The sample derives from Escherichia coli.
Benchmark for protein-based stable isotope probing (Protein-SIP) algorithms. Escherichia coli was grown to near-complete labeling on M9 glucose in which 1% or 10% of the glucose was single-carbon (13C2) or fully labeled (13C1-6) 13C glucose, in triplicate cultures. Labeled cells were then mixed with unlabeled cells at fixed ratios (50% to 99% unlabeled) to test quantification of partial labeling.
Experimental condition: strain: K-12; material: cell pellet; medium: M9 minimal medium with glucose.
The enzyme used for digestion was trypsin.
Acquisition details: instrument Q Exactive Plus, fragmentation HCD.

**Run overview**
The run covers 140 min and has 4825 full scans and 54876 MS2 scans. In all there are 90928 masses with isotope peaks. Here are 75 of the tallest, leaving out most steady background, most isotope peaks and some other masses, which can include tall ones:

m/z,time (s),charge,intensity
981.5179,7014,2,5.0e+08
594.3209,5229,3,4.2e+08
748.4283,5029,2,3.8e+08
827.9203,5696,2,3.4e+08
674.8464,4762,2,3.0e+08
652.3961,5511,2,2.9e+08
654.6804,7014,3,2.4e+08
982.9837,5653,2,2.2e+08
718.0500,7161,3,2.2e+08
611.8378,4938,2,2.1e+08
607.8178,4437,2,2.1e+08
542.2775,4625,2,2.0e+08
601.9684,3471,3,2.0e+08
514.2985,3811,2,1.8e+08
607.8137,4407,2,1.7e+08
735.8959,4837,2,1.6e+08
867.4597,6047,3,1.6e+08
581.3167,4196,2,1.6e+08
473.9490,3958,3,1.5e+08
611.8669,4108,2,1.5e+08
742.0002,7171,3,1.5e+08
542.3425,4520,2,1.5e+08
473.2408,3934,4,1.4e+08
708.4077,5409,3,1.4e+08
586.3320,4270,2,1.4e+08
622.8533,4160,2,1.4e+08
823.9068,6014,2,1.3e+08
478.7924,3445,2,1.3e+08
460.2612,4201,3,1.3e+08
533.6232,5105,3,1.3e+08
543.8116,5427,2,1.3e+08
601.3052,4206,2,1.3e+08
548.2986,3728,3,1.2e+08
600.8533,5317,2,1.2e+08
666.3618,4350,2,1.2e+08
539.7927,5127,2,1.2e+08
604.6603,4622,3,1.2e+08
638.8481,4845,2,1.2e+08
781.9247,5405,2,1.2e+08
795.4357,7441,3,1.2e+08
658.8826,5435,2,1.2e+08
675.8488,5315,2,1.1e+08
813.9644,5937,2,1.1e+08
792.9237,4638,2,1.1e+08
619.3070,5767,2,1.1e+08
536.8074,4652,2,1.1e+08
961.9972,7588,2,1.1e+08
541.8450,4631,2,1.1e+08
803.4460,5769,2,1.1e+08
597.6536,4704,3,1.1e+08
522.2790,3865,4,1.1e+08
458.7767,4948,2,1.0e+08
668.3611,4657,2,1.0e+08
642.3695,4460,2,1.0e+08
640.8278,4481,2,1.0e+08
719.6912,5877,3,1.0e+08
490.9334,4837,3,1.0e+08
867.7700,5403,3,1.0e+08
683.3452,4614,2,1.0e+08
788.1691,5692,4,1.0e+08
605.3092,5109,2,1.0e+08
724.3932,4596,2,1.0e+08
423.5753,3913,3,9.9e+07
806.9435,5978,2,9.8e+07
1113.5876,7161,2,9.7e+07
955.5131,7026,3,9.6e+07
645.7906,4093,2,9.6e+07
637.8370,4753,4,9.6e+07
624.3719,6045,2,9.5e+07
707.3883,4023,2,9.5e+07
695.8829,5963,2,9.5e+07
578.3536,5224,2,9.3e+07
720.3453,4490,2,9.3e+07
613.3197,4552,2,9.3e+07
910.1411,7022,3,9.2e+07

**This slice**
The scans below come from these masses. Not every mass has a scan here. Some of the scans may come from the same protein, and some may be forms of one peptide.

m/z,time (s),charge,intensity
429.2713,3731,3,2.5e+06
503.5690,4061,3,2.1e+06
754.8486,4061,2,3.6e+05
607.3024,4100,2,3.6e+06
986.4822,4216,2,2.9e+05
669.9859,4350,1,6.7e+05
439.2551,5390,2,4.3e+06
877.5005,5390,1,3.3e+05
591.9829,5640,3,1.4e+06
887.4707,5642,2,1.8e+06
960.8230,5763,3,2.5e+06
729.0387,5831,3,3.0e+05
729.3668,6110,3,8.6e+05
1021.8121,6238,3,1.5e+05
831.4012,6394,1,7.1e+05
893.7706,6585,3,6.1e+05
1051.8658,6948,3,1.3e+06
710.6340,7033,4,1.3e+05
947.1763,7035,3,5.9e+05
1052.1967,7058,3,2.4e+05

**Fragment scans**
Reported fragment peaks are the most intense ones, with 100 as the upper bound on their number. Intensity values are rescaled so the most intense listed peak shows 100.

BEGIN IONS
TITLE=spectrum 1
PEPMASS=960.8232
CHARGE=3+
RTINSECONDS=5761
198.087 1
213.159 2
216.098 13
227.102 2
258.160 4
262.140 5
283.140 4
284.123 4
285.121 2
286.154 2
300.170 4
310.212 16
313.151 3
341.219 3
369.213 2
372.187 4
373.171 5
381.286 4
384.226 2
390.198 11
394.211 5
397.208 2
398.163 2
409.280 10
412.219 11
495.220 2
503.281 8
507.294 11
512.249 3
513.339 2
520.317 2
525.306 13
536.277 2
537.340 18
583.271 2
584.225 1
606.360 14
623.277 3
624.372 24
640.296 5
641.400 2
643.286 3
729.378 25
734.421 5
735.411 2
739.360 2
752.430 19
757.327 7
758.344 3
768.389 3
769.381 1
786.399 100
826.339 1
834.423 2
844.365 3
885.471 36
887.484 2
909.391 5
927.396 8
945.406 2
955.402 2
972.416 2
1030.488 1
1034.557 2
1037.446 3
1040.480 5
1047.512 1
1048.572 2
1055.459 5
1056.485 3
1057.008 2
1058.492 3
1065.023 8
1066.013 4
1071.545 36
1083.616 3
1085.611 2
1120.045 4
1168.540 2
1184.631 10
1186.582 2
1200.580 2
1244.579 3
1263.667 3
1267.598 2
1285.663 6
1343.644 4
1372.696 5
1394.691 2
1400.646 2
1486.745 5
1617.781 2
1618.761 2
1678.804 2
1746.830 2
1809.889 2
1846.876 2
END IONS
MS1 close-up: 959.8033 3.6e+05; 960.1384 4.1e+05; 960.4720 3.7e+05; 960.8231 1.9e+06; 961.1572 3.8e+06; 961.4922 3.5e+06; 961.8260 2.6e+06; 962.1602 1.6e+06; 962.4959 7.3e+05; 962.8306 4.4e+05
Identified fragments:
262.140 → y_2
390.198 → y_3
503.281 → y_4
729.378 → y_6
786.399 → y_7
885.471 → y_8
1071.545 → y_9
536.277 → y_9^2+
1184.631 → y_10
1285.663 → y_11
1372.696 → y_12
1486.745 → y_13
1617.781 → y_14
1846.876 → y_17
1065.023 → y_20^2+
216.098 → b_2
313.151 → b_3
412.219 → b_4
525.306 → b_5
624.372 → b_6
752.430 → b_7
1034.557 → b_10
1263.667 → b_13
1394.691 → b_14
372.187 → y_3-H2O
373.171 → y_3-NH3
768.389 → y_7-H2O
769.381 → y_7-NH3
1120.045 → y_21-H2O^2+
198.087 → b_2-H2O
394.211 → b_4-H2O
507.294 → b_5-H2O
606.360 → b_6-H2O
734.421 → b_7-H2O
735.411 → b_7-NH3
1678.804 → b_17-H2O
384.226 → a_4
213.159 → int(VL)
227.102 → int(PE)
258.160 → int(WV-CO)
283.140 → int(QPG)
284.123 → int(GPE)
286.154 → int(WV)
300.170 → int(LW)
310.212 → int(PVL)
341.219 → int(LVQ)
397.208 → int(GPEI)
409.280 → int(PVLV)
512.249 → int(PGQTGA)
537.340 → int(PVLVQ)
583.271 → int(PEIQD)
Proposed peptides:
* SQPVLVQPGQTGAMNSTLWVGPEIQDK (0.99)
Protein: Membrane protein insertase YidC (yidC, P65625)

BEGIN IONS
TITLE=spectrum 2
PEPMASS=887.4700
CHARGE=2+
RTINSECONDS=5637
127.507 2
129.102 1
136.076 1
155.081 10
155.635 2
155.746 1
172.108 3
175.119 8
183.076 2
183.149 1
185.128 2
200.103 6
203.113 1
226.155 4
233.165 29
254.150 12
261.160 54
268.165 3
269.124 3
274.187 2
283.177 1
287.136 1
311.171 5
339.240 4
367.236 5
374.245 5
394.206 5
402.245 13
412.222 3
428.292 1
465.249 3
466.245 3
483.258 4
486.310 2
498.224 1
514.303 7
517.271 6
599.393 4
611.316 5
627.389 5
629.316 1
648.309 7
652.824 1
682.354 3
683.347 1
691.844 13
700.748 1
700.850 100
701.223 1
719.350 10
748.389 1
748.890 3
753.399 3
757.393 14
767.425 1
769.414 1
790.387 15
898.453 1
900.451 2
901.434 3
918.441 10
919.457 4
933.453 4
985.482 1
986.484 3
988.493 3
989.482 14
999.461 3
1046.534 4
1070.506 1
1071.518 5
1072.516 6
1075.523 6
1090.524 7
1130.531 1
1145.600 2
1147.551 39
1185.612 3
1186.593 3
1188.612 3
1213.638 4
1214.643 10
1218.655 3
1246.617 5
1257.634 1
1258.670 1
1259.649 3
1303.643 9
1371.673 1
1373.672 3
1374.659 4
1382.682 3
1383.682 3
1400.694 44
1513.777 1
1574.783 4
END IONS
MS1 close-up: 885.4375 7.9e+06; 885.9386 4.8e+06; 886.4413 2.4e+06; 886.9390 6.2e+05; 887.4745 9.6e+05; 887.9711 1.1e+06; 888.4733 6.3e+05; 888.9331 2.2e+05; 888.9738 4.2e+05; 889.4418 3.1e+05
Identified fragments:
175.119 → y_1
274.187 → y_2
402.245 → y_3
517.271 → y_4
648.309 → y_5
719.350 → y_6
790.387 → y_7
918.441 → y_8
989.482 → y_9
1090.524 → y_10
1147.551 → y_11
1246.617 → y_12
1303.643 → y_13
1400.694 → y_14
700.850 → y_14^2+
1513.777 → y_15
757.393 → y_15^2+
261.160 → b_2
374.245 → b_3
627.389 → b_6
1072.516 → y_10-H2O
1130.531 → y_11-NH3
1382.682 → y_14-H2O
691.844 → y_14-H2O^2+
748.389 → y_15-H2O^2+
233.165 → a_2
599.393 → a_6
155.081 → int(PG)
172.108 → int(AQ-CO)
200.103 → int(AQ)
254.150 → int(PGV)
268.165 → int(LPG)
311.171 → int(PGVG)
367.236 → int(LPGV)
412.222 → int(PGVGT)
483.258 → int(PGVGTA)
1383.682 → y_14-H2O iso1
Proposed peptides:
* LFLPGVGTAQAAMDQVR (0.99)
Protein: Imidazole glycerol phosphate synthase subunit HisH (hisH, P60595)

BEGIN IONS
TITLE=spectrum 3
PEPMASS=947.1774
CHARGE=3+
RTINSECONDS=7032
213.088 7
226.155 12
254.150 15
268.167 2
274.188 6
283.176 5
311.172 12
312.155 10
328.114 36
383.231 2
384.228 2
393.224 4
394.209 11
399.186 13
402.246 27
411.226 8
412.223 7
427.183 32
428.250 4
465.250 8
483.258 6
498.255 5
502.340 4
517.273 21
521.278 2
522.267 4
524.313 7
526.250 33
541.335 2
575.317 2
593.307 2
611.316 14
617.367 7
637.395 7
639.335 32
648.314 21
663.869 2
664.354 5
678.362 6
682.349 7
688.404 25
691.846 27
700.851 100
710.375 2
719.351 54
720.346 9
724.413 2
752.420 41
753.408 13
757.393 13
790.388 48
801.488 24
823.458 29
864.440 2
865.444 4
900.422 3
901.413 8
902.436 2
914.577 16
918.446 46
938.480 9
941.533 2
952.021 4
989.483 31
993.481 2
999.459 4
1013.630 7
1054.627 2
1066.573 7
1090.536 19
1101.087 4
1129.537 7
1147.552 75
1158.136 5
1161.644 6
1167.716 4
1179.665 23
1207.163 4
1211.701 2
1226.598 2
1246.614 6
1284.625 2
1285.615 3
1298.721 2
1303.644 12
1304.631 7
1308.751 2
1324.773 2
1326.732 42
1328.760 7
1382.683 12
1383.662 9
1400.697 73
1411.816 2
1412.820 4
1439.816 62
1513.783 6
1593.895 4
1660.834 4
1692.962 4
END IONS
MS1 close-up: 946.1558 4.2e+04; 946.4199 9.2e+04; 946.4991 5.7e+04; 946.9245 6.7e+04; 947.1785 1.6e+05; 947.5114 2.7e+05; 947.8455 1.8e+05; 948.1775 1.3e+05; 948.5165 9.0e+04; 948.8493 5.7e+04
Compared with scan 2, this peptide measures about 1065.58 Da heavier. The peaks in common include scan 2's y_10, y_11, y_12, y_13, y_14, y_14^2+, y_15 and y_15^2+. Shifted by that mass: that scan's b_2 to 1326.732 (b_12 here), b_3 to 1439.816 (b_13 here), b_6 to 1692.962 (b_16 here).
Identified fragments:
274.188 → y_2
402.246 → y_3
517.273 → y_4
648.314 → y_5
719.351 → y_6
790.388 → y_7
918.446 → y_8
989.483 → y_9
1090.536 → y_10
1147.552 → y_11
1246.614 → y_12
1303.644 → y_13
1400.697 → y_14
700.851 → y_14^2+
1513.783 → y_15
757.393 → y_15^2+
1660.834 → y_16
1101.087 → y_21^2+
1207.163 → y_23^2+
213.088 → b_2
328.114 → b_3
427.183 → b_4
526.250 → b_5
639.335 → b_6
752.420 → b_7
823.458 → b_8
938.480 → b_9
1066.573 → b_10
1179.665 → b_11
1326.732 → b_12
663.869 → b_12^2+
1439.816 → b_13
1593.895 → b_15
1692.962 → b_16
901.413 → y_8-NH3
1129.537 → y_11-H2O
1382.683 → y_14-H2O
1383.662 → y_14-NH3
691.846 → y_14-H2O^2+
1161.644 → b_11-H2O
399.186 → a_4
498.255 → a_5
1411.816 → a_13
254.150 → int(PGV)
268.167 → int(LPG)
311.172 → int(PGVG)
312.155 → int(PDV)
411.226 → int(PDVV)
428.250 → int(LADK)
483.258 → int(PGVGTA)
502.340 → int(KLFL)
637.395 → int(PDVVLL)
Proposed peptides:
* DPDVVLLADKLFLPGVGTAQAAMDQVR (0.90)
Protein: Imidazole glycerol phosphate synthase subunit HisH (hisH, P60595)

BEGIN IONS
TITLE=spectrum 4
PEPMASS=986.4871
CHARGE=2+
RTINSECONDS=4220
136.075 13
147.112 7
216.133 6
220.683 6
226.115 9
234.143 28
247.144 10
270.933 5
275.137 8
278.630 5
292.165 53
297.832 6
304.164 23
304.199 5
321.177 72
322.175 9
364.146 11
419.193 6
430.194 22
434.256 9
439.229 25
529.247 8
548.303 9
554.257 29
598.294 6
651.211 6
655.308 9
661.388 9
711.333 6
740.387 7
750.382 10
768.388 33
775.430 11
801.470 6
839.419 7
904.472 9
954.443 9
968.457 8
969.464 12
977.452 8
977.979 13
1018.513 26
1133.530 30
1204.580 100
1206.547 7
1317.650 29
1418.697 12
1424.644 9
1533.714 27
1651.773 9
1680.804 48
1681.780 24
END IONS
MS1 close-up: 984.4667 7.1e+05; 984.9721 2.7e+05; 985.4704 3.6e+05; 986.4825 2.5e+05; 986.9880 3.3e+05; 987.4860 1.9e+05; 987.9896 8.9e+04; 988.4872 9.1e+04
Identified fragments:
147.112 → y_1
234.143 → y_2
321.177 → y_3
434.256 → y_4
548.303 → y_5
661.388 → y_6
775.430 → y_7
904.472 → y_8
1018.513 → y_9
1133.530 → y_10
1204.580 → y_11
1317.650 → y_12
1418.697 → y_13
1533.714 → y_14
1680.804 → y_15
292.165 → b_2
439.229 → b_3
554.257 → b_4
655.308 → b_5
768.388 → b_6
839.419 → b_7
954.443 → b_8
1424.644 → b_12
1651.773 → b_14
216.133 → y_2-H2O
275.137 → b_2-NH3
750.382 → b_6-H2O
977.979 → parent-NH3^2+
364.146 → int(FDT)
136.075 → imm Y
Proposed peptides:
* YKFDTIADNENLNISSK (0.99)
Protein: Membrane protein insertase YidC (yidC, P65625)

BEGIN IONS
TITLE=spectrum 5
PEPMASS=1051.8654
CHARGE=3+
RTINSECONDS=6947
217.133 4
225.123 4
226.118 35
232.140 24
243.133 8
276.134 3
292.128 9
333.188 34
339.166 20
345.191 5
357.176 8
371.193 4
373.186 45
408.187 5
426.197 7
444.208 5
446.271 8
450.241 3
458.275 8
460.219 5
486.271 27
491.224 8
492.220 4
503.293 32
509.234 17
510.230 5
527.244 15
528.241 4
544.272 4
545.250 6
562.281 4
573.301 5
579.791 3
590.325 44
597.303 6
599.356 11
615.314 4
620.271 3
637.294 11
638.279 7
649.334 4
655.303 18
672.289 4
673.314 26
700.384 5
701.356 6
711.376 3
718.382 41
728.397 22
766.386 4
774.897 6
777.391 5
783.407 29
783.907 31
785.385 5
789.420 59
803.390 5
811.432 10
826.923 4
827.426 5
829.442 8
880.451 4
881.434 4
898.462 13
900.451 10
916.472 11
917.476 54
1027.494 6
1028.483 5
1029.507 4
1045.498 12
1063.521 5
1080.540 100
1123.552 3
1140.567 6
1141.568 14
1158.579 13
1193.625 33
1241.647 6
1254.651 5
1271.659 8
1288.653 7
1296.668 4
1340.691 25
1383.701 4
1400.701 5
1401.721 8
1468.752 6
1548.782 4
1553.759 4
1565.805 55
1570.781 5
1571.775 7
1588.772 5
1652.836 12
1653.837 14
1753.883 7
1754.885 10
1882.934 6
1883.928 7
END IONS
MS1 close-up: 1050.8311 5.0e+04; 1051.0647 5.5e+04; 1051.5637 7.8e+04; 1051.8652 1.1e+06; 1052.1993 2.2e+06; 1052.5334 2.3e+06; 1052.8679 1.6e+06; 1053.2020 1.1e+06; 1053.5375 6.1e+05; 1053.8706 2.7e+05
Identified fragments:
232.140 → y_2
333.188 → y_3
446.271 → y_4
503.293 → y_5
590.325 → y_6
718.382 → y_7
789.420 → y_8
917.476 → y_9
1080.540 → y_10
1193.625 → y_11
1340.691 → y_12
1468.752 → y_13
1565.805 → y_14
783.407 → y_14^2+
1652.836 → y_15
826.923 → y_15^2+
1753.883 → y_16
1882.934 → y_17
243.133 → b_2
357.176 → b_3
444.208 → b_4
545.250 → b_5
673.314 → b_6
1045.498 → b_9
1158.579 → b_10
1271.659 → b_11
1400.701 → b_12
1588.772 → b_14
486.271 → y_5-NH3
573.301 → y_6-NH3
701.356 → y_7-NH3
900.451 → y_9-NH3
450.241 → y_9-H2O^2+
1063.521 → y_10-NH3
1548.782 → y_14-NH3
774.897 → y_14-NH3^2+
225.123 → b_2-H2O
339.166 → b_3-H2O
426.197 → b_4-H2O
527.244 → b_5-H2O
655.303 → b_6-H2O
1140.567 → b_10-H2O
1570.781 → b_14-H2O
226.118 → int(QP)
276.134 → int(FQ)
292.128 → int(YQ)
373.186 → int(QPF)
460.219 → int(SPQF)
491.224 → int(YQAQ)
599.356 → int(PFQLL)
649.334 → int(PQFIY)
728.397 → int(PFQLLE)
777.391 → int(PQFIYQ)
783.907 → y_14^2+ iso1
827.426 → y_15^2+ iso1
1571.775 → b_14-H2O iso1
1653.837 → y_15 iso1
1754.885 → y_16 iso1
1883.928 → y_17 iso1
Proposed peptides:
* ELNSTQPFQLLETSPQFIYQAQSGLTGR (0.99)
Protein: Membrane protein insertase YidC (yidC, P65625)

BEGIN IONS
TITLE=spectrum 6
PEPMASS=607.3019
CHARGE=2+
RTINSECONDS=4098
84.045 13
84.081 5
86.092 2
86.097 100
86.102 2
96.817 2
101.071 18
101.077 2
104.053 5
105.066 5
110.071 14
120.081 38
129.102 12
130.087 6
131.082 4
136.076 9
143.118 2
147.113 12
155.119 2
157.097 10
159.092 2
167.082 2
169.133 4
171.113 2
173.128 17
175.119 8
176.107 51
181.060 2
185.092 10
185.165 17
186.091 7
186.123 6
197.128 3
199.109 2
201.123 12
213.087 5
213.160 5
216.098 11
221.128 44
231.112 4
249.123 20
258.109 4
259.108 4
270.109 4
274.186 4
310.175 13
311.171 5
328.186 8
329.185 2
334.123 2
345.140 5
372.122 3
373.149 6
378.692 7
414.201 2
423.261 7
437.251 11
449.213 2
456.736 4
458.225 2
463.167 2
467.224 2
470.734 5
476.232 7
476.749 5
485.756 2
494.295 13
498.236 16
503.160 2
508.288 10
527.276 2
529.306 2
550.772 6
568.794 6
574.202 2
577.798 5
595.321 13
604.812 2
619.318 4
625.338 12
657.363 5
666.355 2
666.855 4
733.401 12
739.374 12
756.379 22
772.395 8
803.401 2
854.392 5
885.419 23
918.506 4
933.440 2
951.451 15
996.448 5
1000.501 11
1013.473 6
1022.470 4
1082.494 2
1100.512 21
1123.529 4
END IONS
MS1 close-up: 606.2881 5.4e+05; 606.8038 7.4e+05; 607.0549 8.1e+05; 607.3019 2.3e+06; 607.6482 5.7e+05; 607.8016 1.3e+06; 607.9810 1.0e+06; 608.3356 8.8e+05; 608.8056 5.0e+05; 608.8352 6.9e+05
Identified fragments:
147.113 → y_1
310.175 → y_2
423.261 → y_3
494.295 → y_4
625.338 → y_5
756.379 → y_6
378.692 → y_6^2+
885.419 → y_7
1013.473 → y_8
1100.512 → y_9
201.123 → b_2
329.185 → b_3
458.225 → b_4
129.102 → y_1-H2O
130.087 → y_1-NH3
996.448 → y_8-NH3
498.236 → y_8-H2O^2+
1082.494 → y_9-H2O
311.171 → b_3-H2O
173.128 → a_2
334.123 → int(MMA)
345.140 → int(SQE)
463.167 → int(EMMA)
84.045 → imm E-H2O
84.081 → imm K-NH3
86.097 → imm L/I
101.071 → imm Q
104.053 → imm M
136.076 → imm Y
Proposed peptides:
* ISQEMMALYK (0.99)
Protein: Membrane protein insertase YidC (yidC, P65625)

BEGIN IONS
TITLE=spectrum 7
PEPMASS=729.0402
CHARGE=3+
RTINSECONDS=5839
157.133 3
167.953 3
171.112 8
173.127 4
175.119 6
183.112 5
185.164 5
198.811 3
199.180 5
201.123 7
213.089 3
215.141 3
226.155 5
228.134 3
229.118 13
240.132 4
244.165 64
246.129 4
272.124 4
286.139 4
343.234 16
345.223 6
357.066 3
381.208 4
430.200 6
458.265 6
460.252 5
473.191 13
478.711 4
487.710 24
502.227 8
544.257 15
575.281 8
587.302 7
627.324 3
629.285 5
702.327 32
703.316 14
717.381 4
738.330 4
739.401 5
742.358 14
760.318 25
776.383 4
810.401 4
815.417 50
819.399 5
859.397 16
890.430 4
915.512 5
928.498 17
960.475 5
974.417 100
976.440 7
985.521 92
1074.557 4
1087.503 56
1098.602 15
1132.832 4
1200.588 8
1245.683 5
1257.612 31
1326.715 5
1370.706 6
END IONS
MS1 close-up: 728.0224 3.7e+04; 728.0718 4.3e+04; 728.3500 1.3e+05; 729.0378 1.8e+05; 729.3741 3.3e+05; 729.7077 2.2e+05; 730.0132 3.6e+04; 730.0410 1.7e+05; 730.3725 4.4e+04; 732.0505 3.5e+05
Identified fragments:
244.165 → y_2
343.234 → y_3
458.265 → y_4
587.302 → y_5
702.327 → y_6
815.417 → y_7
928.498 → y_8
985.521 → y_9
1098.602 → y_10
1326.715 → y_12
502.227 → b_4
760.318 → b_7
859.397 → b_8
430.200 → b_8^2+
974.417 → b_9
487.710 → b_9^2+
1087.503 → b_10
544.257 → b_10^2+
1200.588 → b_11
1257.612 → b_12
1370.706 → b_13
226.155 → y_2-H2O
478.711 → b_9-H2O^2+
171.112 → int(LG)
201.123 → int(DL-CO)
229.118 → int(DL)
272.124 → int(GVD)
473.191 → int(IDED)
Proposed peptides:
* RSEESNGVDLLGIIDEDVPK (0.99)
Protein: Imidazole glycerol phosphate synthase subunit HisH (hisH, P60595)

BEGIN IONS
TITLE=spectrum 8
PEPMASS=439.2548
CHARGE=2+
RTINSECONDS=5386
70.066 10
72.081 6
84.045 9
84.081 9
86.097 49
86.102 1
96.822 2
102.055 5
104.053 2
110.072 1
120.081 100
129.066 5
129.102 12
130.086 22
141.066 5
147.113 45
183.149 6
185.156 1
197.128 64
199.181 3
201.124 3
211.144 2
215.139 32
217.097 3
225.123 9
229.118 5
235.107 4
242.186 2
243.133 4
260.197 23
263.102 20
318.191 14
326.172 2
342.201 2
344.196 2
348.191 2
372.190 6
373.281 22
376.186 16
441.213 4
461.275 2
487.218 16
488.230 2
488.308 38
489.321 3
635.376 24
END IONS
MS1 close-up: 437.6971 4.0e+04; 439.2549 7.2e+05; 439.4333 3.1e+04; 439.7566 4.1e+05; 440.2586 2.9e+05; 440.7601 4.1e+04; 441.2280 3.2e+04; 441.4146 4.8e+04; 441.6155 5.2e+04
Identified fragments:
147.113 → y_1
260.197 → y_2
373.281 → y_3
488.308 → y_4
635.376 → y_5
318.191 → y_5^2+
243.133 → b_2
129.102 → y_1-H2O
130.086 → y_1-NH3
242.186 → y_2-H2O
225.123 → b_2-H2O
372.190 → b_3-H2O
487.218 → b_4-H2O
102.055 → a_1
215.139 → a_2
201.124 → int(DL-CO)
229.118 → int(DL)
235.107 → int(FD-CO)
263.102 → int(FD)
342.201 → int(DLI)
376.186 → int(LFD)
84.045 → imm E-H2O
84.081 → imm K-NH3
86.097 → imm L/I
120.081 → imm F
Proposed peptides:
* ELFDLIK (0.99)
Protein: Imidazole glycerol phosphate synthase subunit HisH (hisH, P60595)

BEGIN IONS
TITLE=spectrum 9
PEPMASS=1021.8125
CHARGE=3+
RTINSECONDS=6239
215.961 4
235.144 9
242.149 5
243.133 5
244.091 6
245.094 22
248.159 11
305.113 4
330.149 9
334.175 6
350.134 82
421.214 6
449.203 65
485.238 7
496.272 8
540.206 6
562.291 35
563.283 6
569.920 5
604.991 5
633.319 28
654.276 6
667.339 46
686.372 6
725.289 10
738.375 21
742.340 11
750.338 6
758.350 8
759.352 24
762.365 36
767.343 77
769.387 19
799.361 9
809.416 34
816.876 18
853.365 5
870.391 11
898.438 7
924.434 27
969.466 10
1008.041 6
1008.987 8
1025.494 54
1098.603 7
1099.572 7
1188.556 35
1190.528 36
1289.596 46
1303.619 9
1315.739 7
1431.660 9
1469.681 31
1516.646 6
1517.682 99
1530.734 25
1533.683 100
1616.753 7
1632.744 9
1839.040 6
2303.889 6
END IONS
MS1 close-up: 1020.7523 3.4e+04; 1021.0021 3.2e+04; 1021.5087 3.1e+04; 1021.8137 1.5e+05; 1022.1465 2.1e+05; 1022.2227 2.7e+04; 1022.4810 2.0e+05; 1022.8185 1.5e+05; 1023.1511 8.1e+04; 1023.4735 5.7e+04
Identified fragments:
248.159 → y_2
496.272 → y_4
667.339 → y_6
334.175 → y_6^2+
738.375 → y_7
809.416 → y_8
924.434 → y_9
1025.494 → y_10
1188.556 → y_11
1289.596 → y_12
1533.683 → y_14
767.343 → y_14^2+
1632.744 → y_15
816.876 → y_15^2+
350.134 → b_3
449.203 → b_4
562.291 → b_5
633.319 → b_6
762.365 → b_7
1190.528 → b_11
1303.619 → b_12
1431.660 → b_13
1530.734 → b_14
1469.681 → y_14-CH4SO
1516.646 → y_14-NH3
758.350 → y_14-H2O^2+
242.149 → int(LQ)
243.133 → int(EL)
244.091 → int(NE)
245.094 → int(PM(ox))
Proposed peptides:
* DAYVLAEGQNELQVPM(ox)TYTDAAGNTFTK (0.99)
Protein: Membrane protein insertase YidC (yidC, P65625)

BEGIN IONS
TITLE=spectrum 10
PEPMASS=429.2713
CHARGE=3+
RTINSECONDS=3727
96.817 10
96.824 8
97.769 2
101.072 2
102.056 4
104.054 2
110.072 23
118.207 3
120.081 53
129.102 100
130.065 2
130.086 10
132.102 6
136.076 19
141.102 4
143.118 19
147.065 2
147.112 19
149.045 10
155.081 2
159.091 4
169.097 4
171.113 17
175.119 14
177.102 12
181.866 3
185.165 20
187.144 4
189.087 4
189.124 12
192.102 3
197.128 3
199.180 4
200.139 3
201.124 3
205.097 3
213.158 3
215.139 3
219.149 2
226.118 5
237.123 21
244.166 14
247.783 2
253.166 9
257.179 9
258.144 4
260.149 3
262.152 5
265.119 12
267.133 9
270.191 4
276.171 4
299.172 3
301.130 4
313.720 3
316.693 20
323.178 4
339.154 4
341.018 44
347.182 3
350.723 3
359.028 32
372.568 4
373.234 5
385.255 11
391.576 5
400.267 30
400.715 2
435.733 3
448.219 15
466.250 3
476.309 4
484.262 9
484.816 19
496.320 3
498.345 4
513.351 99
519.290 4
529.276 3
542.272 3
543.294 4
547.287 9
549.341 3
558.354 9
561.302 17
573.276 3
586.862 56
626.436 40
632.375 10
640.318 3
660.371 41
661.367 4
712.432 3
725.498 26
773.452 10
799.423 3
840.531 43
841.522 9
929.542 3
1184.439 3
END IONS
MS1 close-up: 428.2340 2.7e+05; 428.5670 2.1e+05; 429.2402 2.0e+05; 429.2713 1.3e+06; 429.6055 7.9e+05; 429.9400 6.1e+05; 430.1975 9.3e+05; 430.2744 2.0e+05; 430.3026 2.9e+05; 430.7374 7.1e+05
Identified fragments:
147.112 → y_1
244.166 → y_2
400.267 → y_3
513.351 → y_4
257.179 → y_4^2+
626.436 → y_5
313.720 → y_5^2+
725.498 → y_6
840.531 → y_7
484.816 → y_8^2+
558.354 → y_9^2+
372.568 → y_9^3+
586.862 → y_10^2+
391.576 → y_10^3+
171.113 → b_2
561.302 → b_5
660.371 → b_6
773.452 → b_7
129.102 → y_1-H2O
130.086 → y_1-NH3
496.320 → y_4-NH3
549.341 → y_9-H2O^2+
543.294 → b_5-H2O
143.118 → a_2
632.375 → a_6
177.102 → int(GF-CO)
185.165 → int(VL-CO)
205.097 → int(GF)
213.158 → int(VL)
270.191 → int(IR)
276.171 → int(FK)
448.219 → int(GFKD)
120.081 → imm F
Proposed peptides:
* LGFKDVLIRPK (0.99)
Protein: GMP reductase (guaC, Q8X984)

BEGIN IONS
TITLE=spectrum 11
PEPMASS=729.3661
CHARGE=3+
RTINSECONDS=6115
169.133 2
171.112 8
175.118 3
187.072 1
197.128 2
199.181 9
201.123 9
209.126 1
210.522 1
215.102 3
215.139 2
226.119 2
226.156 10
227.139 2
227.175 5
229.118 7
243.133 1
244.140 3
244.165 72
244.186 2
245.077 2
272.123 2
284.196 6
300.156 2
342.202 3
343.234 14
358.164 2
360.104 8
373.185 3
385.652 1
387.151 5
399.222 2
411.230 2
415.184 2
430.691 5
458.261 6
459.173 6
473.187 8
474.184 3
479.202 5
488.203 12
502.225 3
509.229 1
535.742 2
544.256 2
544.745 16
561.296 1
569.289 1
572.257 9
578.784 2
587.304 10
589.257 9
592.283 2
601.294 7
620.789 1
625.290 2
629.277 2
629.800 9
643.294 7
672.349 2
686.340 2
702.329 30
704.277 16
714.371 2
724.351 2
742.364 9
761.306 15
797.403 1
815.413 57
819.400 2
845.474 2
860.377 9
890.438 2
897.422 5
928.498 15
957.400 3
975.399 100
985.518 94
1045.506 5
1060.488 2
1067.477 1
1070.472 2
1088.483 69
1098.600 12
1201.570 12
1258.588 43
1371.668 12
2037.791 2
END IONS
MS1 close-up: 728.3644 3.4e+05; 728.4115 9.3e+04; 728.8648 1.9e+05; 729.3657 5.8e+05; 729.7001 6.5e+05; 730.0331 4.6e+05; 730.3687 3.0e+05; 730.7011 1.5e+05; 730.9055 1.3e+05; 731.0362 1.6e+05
Relative to scan 7, this peptide measures about 0.98 Da heavier. The peaks in common include scan 7's y_3, y_4, y_5, y_6, y_7, y_8, y_9 and y_10. Moved by the same mass, divided by the ion's charge: scan 7's b_7 to 761.306, b_8 to 860.377, b_8^2+ to 430.691, b_9 to 975.399, b_9^2+ to 488.203.
Identified fragments:
244.165 → y_2
343.234 → y_3
458.261 → y_4
587.304 → y_5
702.329 → y_6
815.413 → y_7
928.498 → y_8
985.518 → y_9
1098.600 → y_10
244.140 → b_2
373.185 → b_3
502.225 → b_4
589.257 → b_5
704.277 → b_6
761.306 → b_7
860.377 → b_8
430.691 → b_8^2+
975.399 → b_9
488.203 → b_9^2+
1088.483 → b_10
544.745 → b_10^2+
1201.570 → b_11
1258.588 → b_12
629.800 → b_12^2+
1371.668 → b_13
686.340 → b_13^2+
226.156 → y_2-H2O
227.139 → y_2-NH3
569.289 → y_5-H2O
797.403 → y_7-H2O
479.202 → b_9-H2O^2+
1070.472 → b_10-H2O
535.742 → b_10-H2O^2+
592.283 → b_11-H2O^2+
620.789 → b_12-H2O^2+
1060.488 → a_10
169.133 → int(VP-CO)
171.112 → int(LG)
197.128 → int(VP)
199.181 → int(LL-CO)
201.123 → int(DL-CO)
215.102 → int(VD)
227.175 → int(LL)
229.118 → int(DL)
245.077 → int(DE)
272.123 → int(N(deam)GV)
284.196 → int(LLG)
342.202 → int(DLL)
360.104 → int(DED)
387.151 → int(N(deam)GVD)
399.222 → int(DLLG)
459.173 → int(DEDV)
473.187 → int(IDED)
Proposed peptides:
* RSEESN(deam)GVDLLGIIDEDVPK (0.99)
Protein: Imidazole glycerol phosphate synthase subunit HisH (hisH, P60595)

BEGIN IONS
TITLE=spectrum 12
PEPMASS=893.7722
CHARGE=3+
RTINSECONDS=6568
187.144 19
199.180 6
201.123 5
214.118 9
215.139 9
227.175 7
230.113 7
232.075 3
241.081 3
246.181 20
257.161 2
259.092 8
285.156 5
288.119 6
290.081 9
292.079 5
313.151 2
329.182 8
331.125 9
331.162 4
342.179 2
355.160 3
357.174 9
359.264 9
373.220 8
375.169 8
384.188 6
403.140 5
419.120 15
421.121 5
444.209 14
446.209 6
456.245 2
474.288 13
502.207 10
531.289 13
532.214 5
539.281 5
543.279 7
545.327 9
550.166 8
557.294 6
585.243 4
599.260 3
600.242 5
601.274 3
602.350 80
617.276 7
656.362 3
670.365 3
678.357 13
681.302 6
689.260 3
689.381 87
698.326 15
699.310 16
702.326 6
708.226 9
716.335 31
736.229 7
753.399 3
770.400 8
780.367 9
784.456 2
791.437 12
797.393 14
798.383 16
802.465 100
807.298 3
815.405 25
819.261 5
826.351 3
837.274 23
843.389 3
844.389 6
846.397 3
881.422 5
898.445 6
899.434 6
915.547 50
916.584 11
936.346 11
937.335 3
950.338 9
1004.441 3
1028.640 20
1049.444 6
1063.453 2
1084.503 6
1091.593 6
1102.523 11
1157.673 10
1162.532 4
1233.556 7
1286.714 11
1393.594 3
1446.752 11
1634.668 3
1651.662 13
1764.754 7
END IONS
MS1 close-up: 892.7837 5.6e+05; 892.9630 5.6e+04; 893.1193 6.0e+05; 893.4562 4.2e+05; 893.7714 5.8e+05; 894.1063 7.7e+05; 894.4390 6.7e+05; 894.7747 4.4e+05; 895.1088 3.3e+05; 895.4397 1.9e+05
Identified fragments:
246.181 → y_2
359.264 → y_3
474.288 → y_4
545.327 → y_5
602.350 → y_6
689.381 → y_7
802.465 → y_8
915.547 → y_9
1028.640 → y_10
1157.673 → y_11
1286.714 → y_12
1446.752 → y_13
215.139 → b_2
375.169 → b_3
446.209 → b_4
617.276 → b_6
716.335 → b_7
815.405 → b_8
1102.523 → b_11
1233.556 → b_12
1393.594 → b_13
1651.662 → b_15
1764.754 → b_16
784.456 → y_8-H2O
599.260 → b_6-H2O
600.242 → b_6-NH3
698.326 → b_7-H2O
699.310 → b_7-NH3
797.393 → b_8-H2O
798.383 → b_8-NH3
898.445 → b_9-H2O
899.434 → b_9-NH3
1084.503 → b_11-H2O
187.144 → a_2
199.180 → int(LI-CO)
201.123 → int(VT)
214.118 → int(NV)
227.175 → int(LI)
232.075 → int(C(cam)A)
241.081 → int(EE-H2O)
259.092 → int(EE)
288.119 → int(TGE)
290.081 → int(C(cam)E)
292.079 → int(MC(cam))
329.182 → int(LSGA)
331.125 → int(SGAD)
342.179 → int(AGNV)
357.174 → int(GADI)
403.140 → int(C(cam)AGN)
419.120 → int(C(cam)EE)
421.121 → int(EMC(cam))
550.166 → int(EMC(cam)E)
Proposed peptides:
* TIC(cam)AGNVVTGEMC(cam)EELILSGADIVK (0.99)
Protein: GMP reductase (guaC, Q8X984)

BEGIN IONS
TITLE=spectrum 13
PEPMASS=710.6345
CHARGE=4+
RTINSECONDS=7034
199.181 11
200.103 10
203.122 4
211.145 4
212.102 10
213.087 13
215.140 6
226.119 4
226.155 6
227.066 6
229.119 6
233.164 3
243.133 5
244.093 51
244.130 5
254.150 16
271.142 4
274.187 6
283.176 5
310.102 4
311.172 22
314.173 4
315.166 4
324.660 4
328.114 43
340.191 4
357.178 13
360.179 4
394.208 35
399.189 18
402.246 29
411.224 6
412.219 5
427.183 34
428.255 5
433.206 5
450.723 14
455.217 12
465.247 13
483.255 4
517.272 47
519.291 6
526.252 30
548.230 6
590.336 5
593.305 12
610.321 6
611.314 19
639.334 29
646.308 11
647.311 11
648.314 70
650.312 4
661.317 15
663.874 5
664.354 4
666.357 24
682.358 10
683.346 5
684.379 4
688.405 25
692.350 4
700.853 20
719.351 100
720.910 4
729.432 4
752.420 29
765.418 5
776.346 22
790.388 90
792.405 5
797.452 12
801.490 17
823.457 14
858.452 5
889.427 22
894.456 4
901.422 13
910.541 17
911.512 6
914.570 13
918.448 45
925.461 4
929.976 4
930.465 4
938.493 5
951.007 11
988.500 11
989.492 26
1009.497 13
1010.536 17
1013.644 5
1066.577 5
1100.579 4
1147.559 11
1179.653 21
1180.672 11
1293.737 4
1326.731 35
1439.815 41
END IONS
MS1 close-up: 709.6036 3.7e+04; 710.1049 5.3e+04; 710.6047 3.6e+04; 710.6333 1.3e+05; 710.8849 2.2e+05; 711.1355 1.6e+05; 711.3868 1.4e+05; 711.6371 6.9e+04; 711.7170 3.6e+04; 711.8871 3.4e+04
The same neutral mass as scan 3, at another charge and at about the same time. Recurring here: that scan's y_4, y_5, y_6, y_7, y_8, y_9, y_11 and y_14^2+.
Identified fragments:
274.187 → y_2
402.246 → y_3
517.272 → y_4
648.314 → y_5
324.660 → y_5^2+
719.351 → y_6
360.179 → y_6^2+
790.388 → y_7
918.448 → y_8
989.492 → y_9
1147.559 → y_11
700.853 → y_14^2+
213.087 → b_2
328.114 → b_3
427.183 → b_4
526.252 → b_5
639.334 → b_6
752.420 → b_7
823.457 → b_8
938.493 → b_9
1066.577 → b_10
1179.653 → b_11
590.336 → b_11^2+
1326.731 → b_12
663.874 → b_12^2+
1439.815 → b_13
797.452 → b_15^2+
901.422 → y_8-NH3
450.723 → y_8-H2O^2+
310.102 → b_3-H2O
399.189 → a_4
200.103 → int(AQ)
211.145 → int(LP)
244.093 → int(DQ)
244.130 → int(DK)
254.150 → int(PGV)
271.142 → int(AQA)
311.172 → int(PGVG)
314.173 → int(DVV)
315.166 → int(ADK)
411.224 → int(PDVV)
412.219 → int(PGVGT)
483.255 → int(PGVGTA)
Proposed peptides:
* DPDVVLLADKLFLPGVGTAQAAMDQVR (0.99)
Protein: Imidazole glycerol phosphate synthase subunit HisH (hisH, P60595)

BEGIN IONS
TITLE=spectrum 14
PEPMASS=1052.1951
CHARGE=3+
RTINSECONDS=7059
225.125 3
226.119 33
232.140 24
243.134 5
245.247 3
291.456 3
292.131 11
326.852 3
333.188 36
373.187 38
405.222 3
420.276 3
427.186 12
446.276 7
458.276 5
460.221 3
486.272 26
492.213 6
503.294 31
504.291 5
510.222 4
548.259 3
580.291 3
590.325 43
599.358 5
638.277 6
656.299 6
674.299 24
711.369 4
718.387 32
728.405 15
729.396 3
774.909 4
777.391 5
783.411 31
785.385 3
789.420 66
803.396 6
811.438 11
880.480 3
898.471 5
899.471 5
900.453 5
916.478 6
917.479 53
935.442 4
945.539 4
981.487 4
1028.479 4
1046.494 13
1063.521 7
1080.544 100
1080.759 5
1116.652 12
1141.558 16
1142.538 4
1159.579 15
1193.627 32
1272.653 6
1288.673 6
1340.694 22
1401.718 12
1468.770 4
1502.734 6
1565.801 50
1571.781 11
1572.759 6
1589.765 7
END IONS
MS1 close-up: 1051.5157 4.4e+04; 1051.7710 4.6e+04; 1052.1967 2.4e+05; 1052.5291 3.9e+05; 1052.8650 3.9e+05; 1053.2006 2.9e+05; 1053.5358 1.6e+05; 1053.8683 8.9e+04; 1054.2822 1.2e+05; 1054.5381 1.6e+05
Compared with scan 5, this peptide measures about 0.99 Da heavier. Shared peaks include that scan's y_8, y_9, y_10, y_11, y_12, y_13, y_14 and y_14^2+. Shifted by that mass: scan 5's b_6 to 674.299, b_11 to 1272.653, b_14 to 1589.765.
Identified fragments:
232.140 → y_2
333.188 → y_3
446.276 → y_4
503.294 → y_5
590.325 → y_6
718.387 → y_7
789.420 → y_8
917.479 → y_9
1080.544 → y_10
1193.627 → y_11
1340.694 → y_12
1468.770 → y_13
1565.801 → y_14
783.411 → y_14^2+
243.134 → b_2
674.299 → b_6
1272.653 → b_11
1502.734 → b_13
1589.765 → b_14
486.272 → y_5-NH3
899.471 → y_9-H2O
900.453 → y_9-NH3
1063.521 → y_10-NH3
225.125 → b_2-H2O
427.186 → b_4-H2O
1028.479 → b_9-H2O
1141.558 → b_10-H2O
1142.538 → b_10-NH3
1572.759 → b_14-NH3
226.119 → int(QP)
292.131 → int(YQ)
373.187 → int(QPF)
460.221 → int(SPQF)
599.358 → int(PFQLL)
777.391 → int(PQFIYQ)
Proposed peptides:
* ELN(deam)STQPFQLLETSPQFIYQAQSGLTGR (0.95)
Protein: Membrane protein insertase YidC (yidC, P65625)

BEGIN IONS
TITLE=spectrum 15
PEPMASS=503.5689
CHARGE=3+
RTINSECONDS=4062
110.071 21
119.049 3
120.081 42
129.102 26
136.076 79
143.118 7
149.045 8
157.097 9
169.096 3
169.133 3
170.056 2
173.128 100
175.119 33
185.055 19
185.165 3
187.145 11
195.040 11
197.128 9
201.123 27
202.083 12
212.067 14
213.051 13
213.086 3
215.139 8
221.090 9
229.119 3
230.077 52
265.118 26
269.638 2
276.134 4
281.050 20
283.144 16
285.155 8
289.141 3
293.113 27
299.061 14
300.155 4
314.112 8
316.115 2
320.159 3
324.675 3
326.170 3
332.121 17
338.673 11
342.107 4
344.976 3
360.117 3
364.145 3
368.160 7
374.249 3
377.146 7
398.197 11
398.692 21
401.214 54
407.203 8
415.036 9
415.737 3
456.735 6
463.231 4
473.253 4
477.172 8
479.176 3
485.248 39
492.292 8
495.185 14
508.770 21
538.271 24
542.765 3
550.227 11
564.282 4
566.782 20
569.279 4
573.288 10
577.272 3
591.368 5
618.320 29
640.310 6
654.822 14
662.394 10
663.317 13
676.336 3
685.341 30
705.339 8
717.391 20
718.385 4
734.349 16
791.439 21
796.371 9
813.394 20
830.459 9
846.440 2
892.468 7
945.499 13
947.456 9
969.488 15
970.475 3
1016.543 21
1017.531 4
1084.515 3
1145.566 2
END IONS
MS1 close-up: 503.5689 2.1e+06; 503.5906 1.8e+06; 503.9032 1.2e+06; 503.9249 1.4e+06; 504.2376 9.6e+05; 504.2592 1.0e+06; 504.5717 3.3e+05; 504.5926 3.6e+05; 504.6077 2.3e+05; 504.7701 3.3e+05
Identified fragments:
175.119 → y_1
401.214 → y_3
538.271 → y_4
269.638 → y_4^2+
685.341 → y_5
813.394 → y_6
407.203 → y_6^2+
456.735 → y_7^2+
969.488 → y_8
485.248 → y_8^2+
566.782 → y_9^2+
640.310 → y_10^2+
230.077 → b_2
377.146 → b_3
796.371 → y_6-NH3
398.197 → y_6-H2O^2+
398.692 → y_6-NH3^2+
212.067 → b_2-H2O
213.051 → b_2-NH3
360.117 → b_3-NH3
202.083 → a_2
129.102 → int(GV-CO)
157.097 → int(GV)
221.090 → int(YG)
276.134 → int(QF)
285.155 → int(GVQ)
320.159 → int(YGV)
368.160 → int(FYG)
110.071 → imm H
120.081 → imm F
136.076 → imm Y
Proposed peptides:
* DNFYGVQFHPER (0.99)
Protein: Imidazole glycerol phosphate synthase subunit HisH (hisH, P60595)
Probable co-eluting peptide: SLYEADLVDEAKR, 3+, precursor 503.59. Ions: b_2 201.123, y_3 374.249, y_5 618.320, y_6 717.391, y_8 945.499

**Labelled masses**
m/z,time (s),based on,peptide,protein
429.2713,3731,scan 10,LGFKDVLIRPK,guaC
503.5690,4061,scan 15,DNFYGVQFHPER,hisH
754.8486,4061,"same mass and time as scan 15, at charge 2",DNFYGVQFHPER,hisH
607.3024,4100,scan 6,ISQEMMALYK,yidC
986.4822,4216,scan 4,YKFDTIADNENLNISSK,yidC
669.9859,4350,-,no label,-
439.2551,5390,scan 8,ELFDLIK,hisH
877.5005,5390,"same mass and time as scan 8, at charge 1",ELFDLIK,hisH
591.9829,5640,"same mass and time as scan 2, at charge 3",LFLPGVGTAQAAMDQVR,hisH
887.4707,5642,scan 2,LFLPGVGTAQAAMDQVR,hisH
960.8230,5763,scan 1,SQPVLVQPGQTGAMNSTLWVGPEIQDK,yidC
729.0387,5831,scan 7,RSEESNGVDLLGIIDEDVPK,hisH
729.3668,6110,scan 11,RSEESN(deam)GVDLLGIIDEDVPK,hisH
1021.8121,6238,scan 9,DAYVLAEGQNELQVPM(ox)TYTDAAGNTFTK,yidC
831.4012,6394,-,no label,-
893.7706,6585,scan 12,TIC(cam)AGNVVTGEMC(cam)EELILSGADIVK,guaC
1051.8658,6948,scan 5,ELNSTQPFQLLETSPQFIYQAQSGLTGR,yidC
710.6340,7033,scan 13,DPDVVLLADKLFLPGVGTAQAAMDQVR,hisH
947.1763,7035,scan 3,DPDVVLLADKLFLPGVGTAQAAMDQVR,hisH
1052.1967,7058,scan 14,ELN(deam)STQPFQLLETSPQFIYQAQSGLTGR,yidC

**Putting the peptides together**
- Scans 1, 4, 5, 6, 9 and 14: 5 peptides of Membrane protein insertase YidC (yidC, P65625). These scans cover residues 90-117, 136-163, 233-249, 290-316 and 404-413 of its 548 residues.
- Scans 2, 3, 7, 8, 11, 13 and 15: 5 peptides of Imidazole glycerol phosphate synthase subunit HisH (hisH, P60595). These scans cover residues 32-58, 61-67, 86-105 and 170-181 of its 196 residues.
- Scans 10 and 12: 2 peptides of GMP reductase (guaC, Q8X984). These scans cover residues 9-19 and 153-177 of its 347 residues.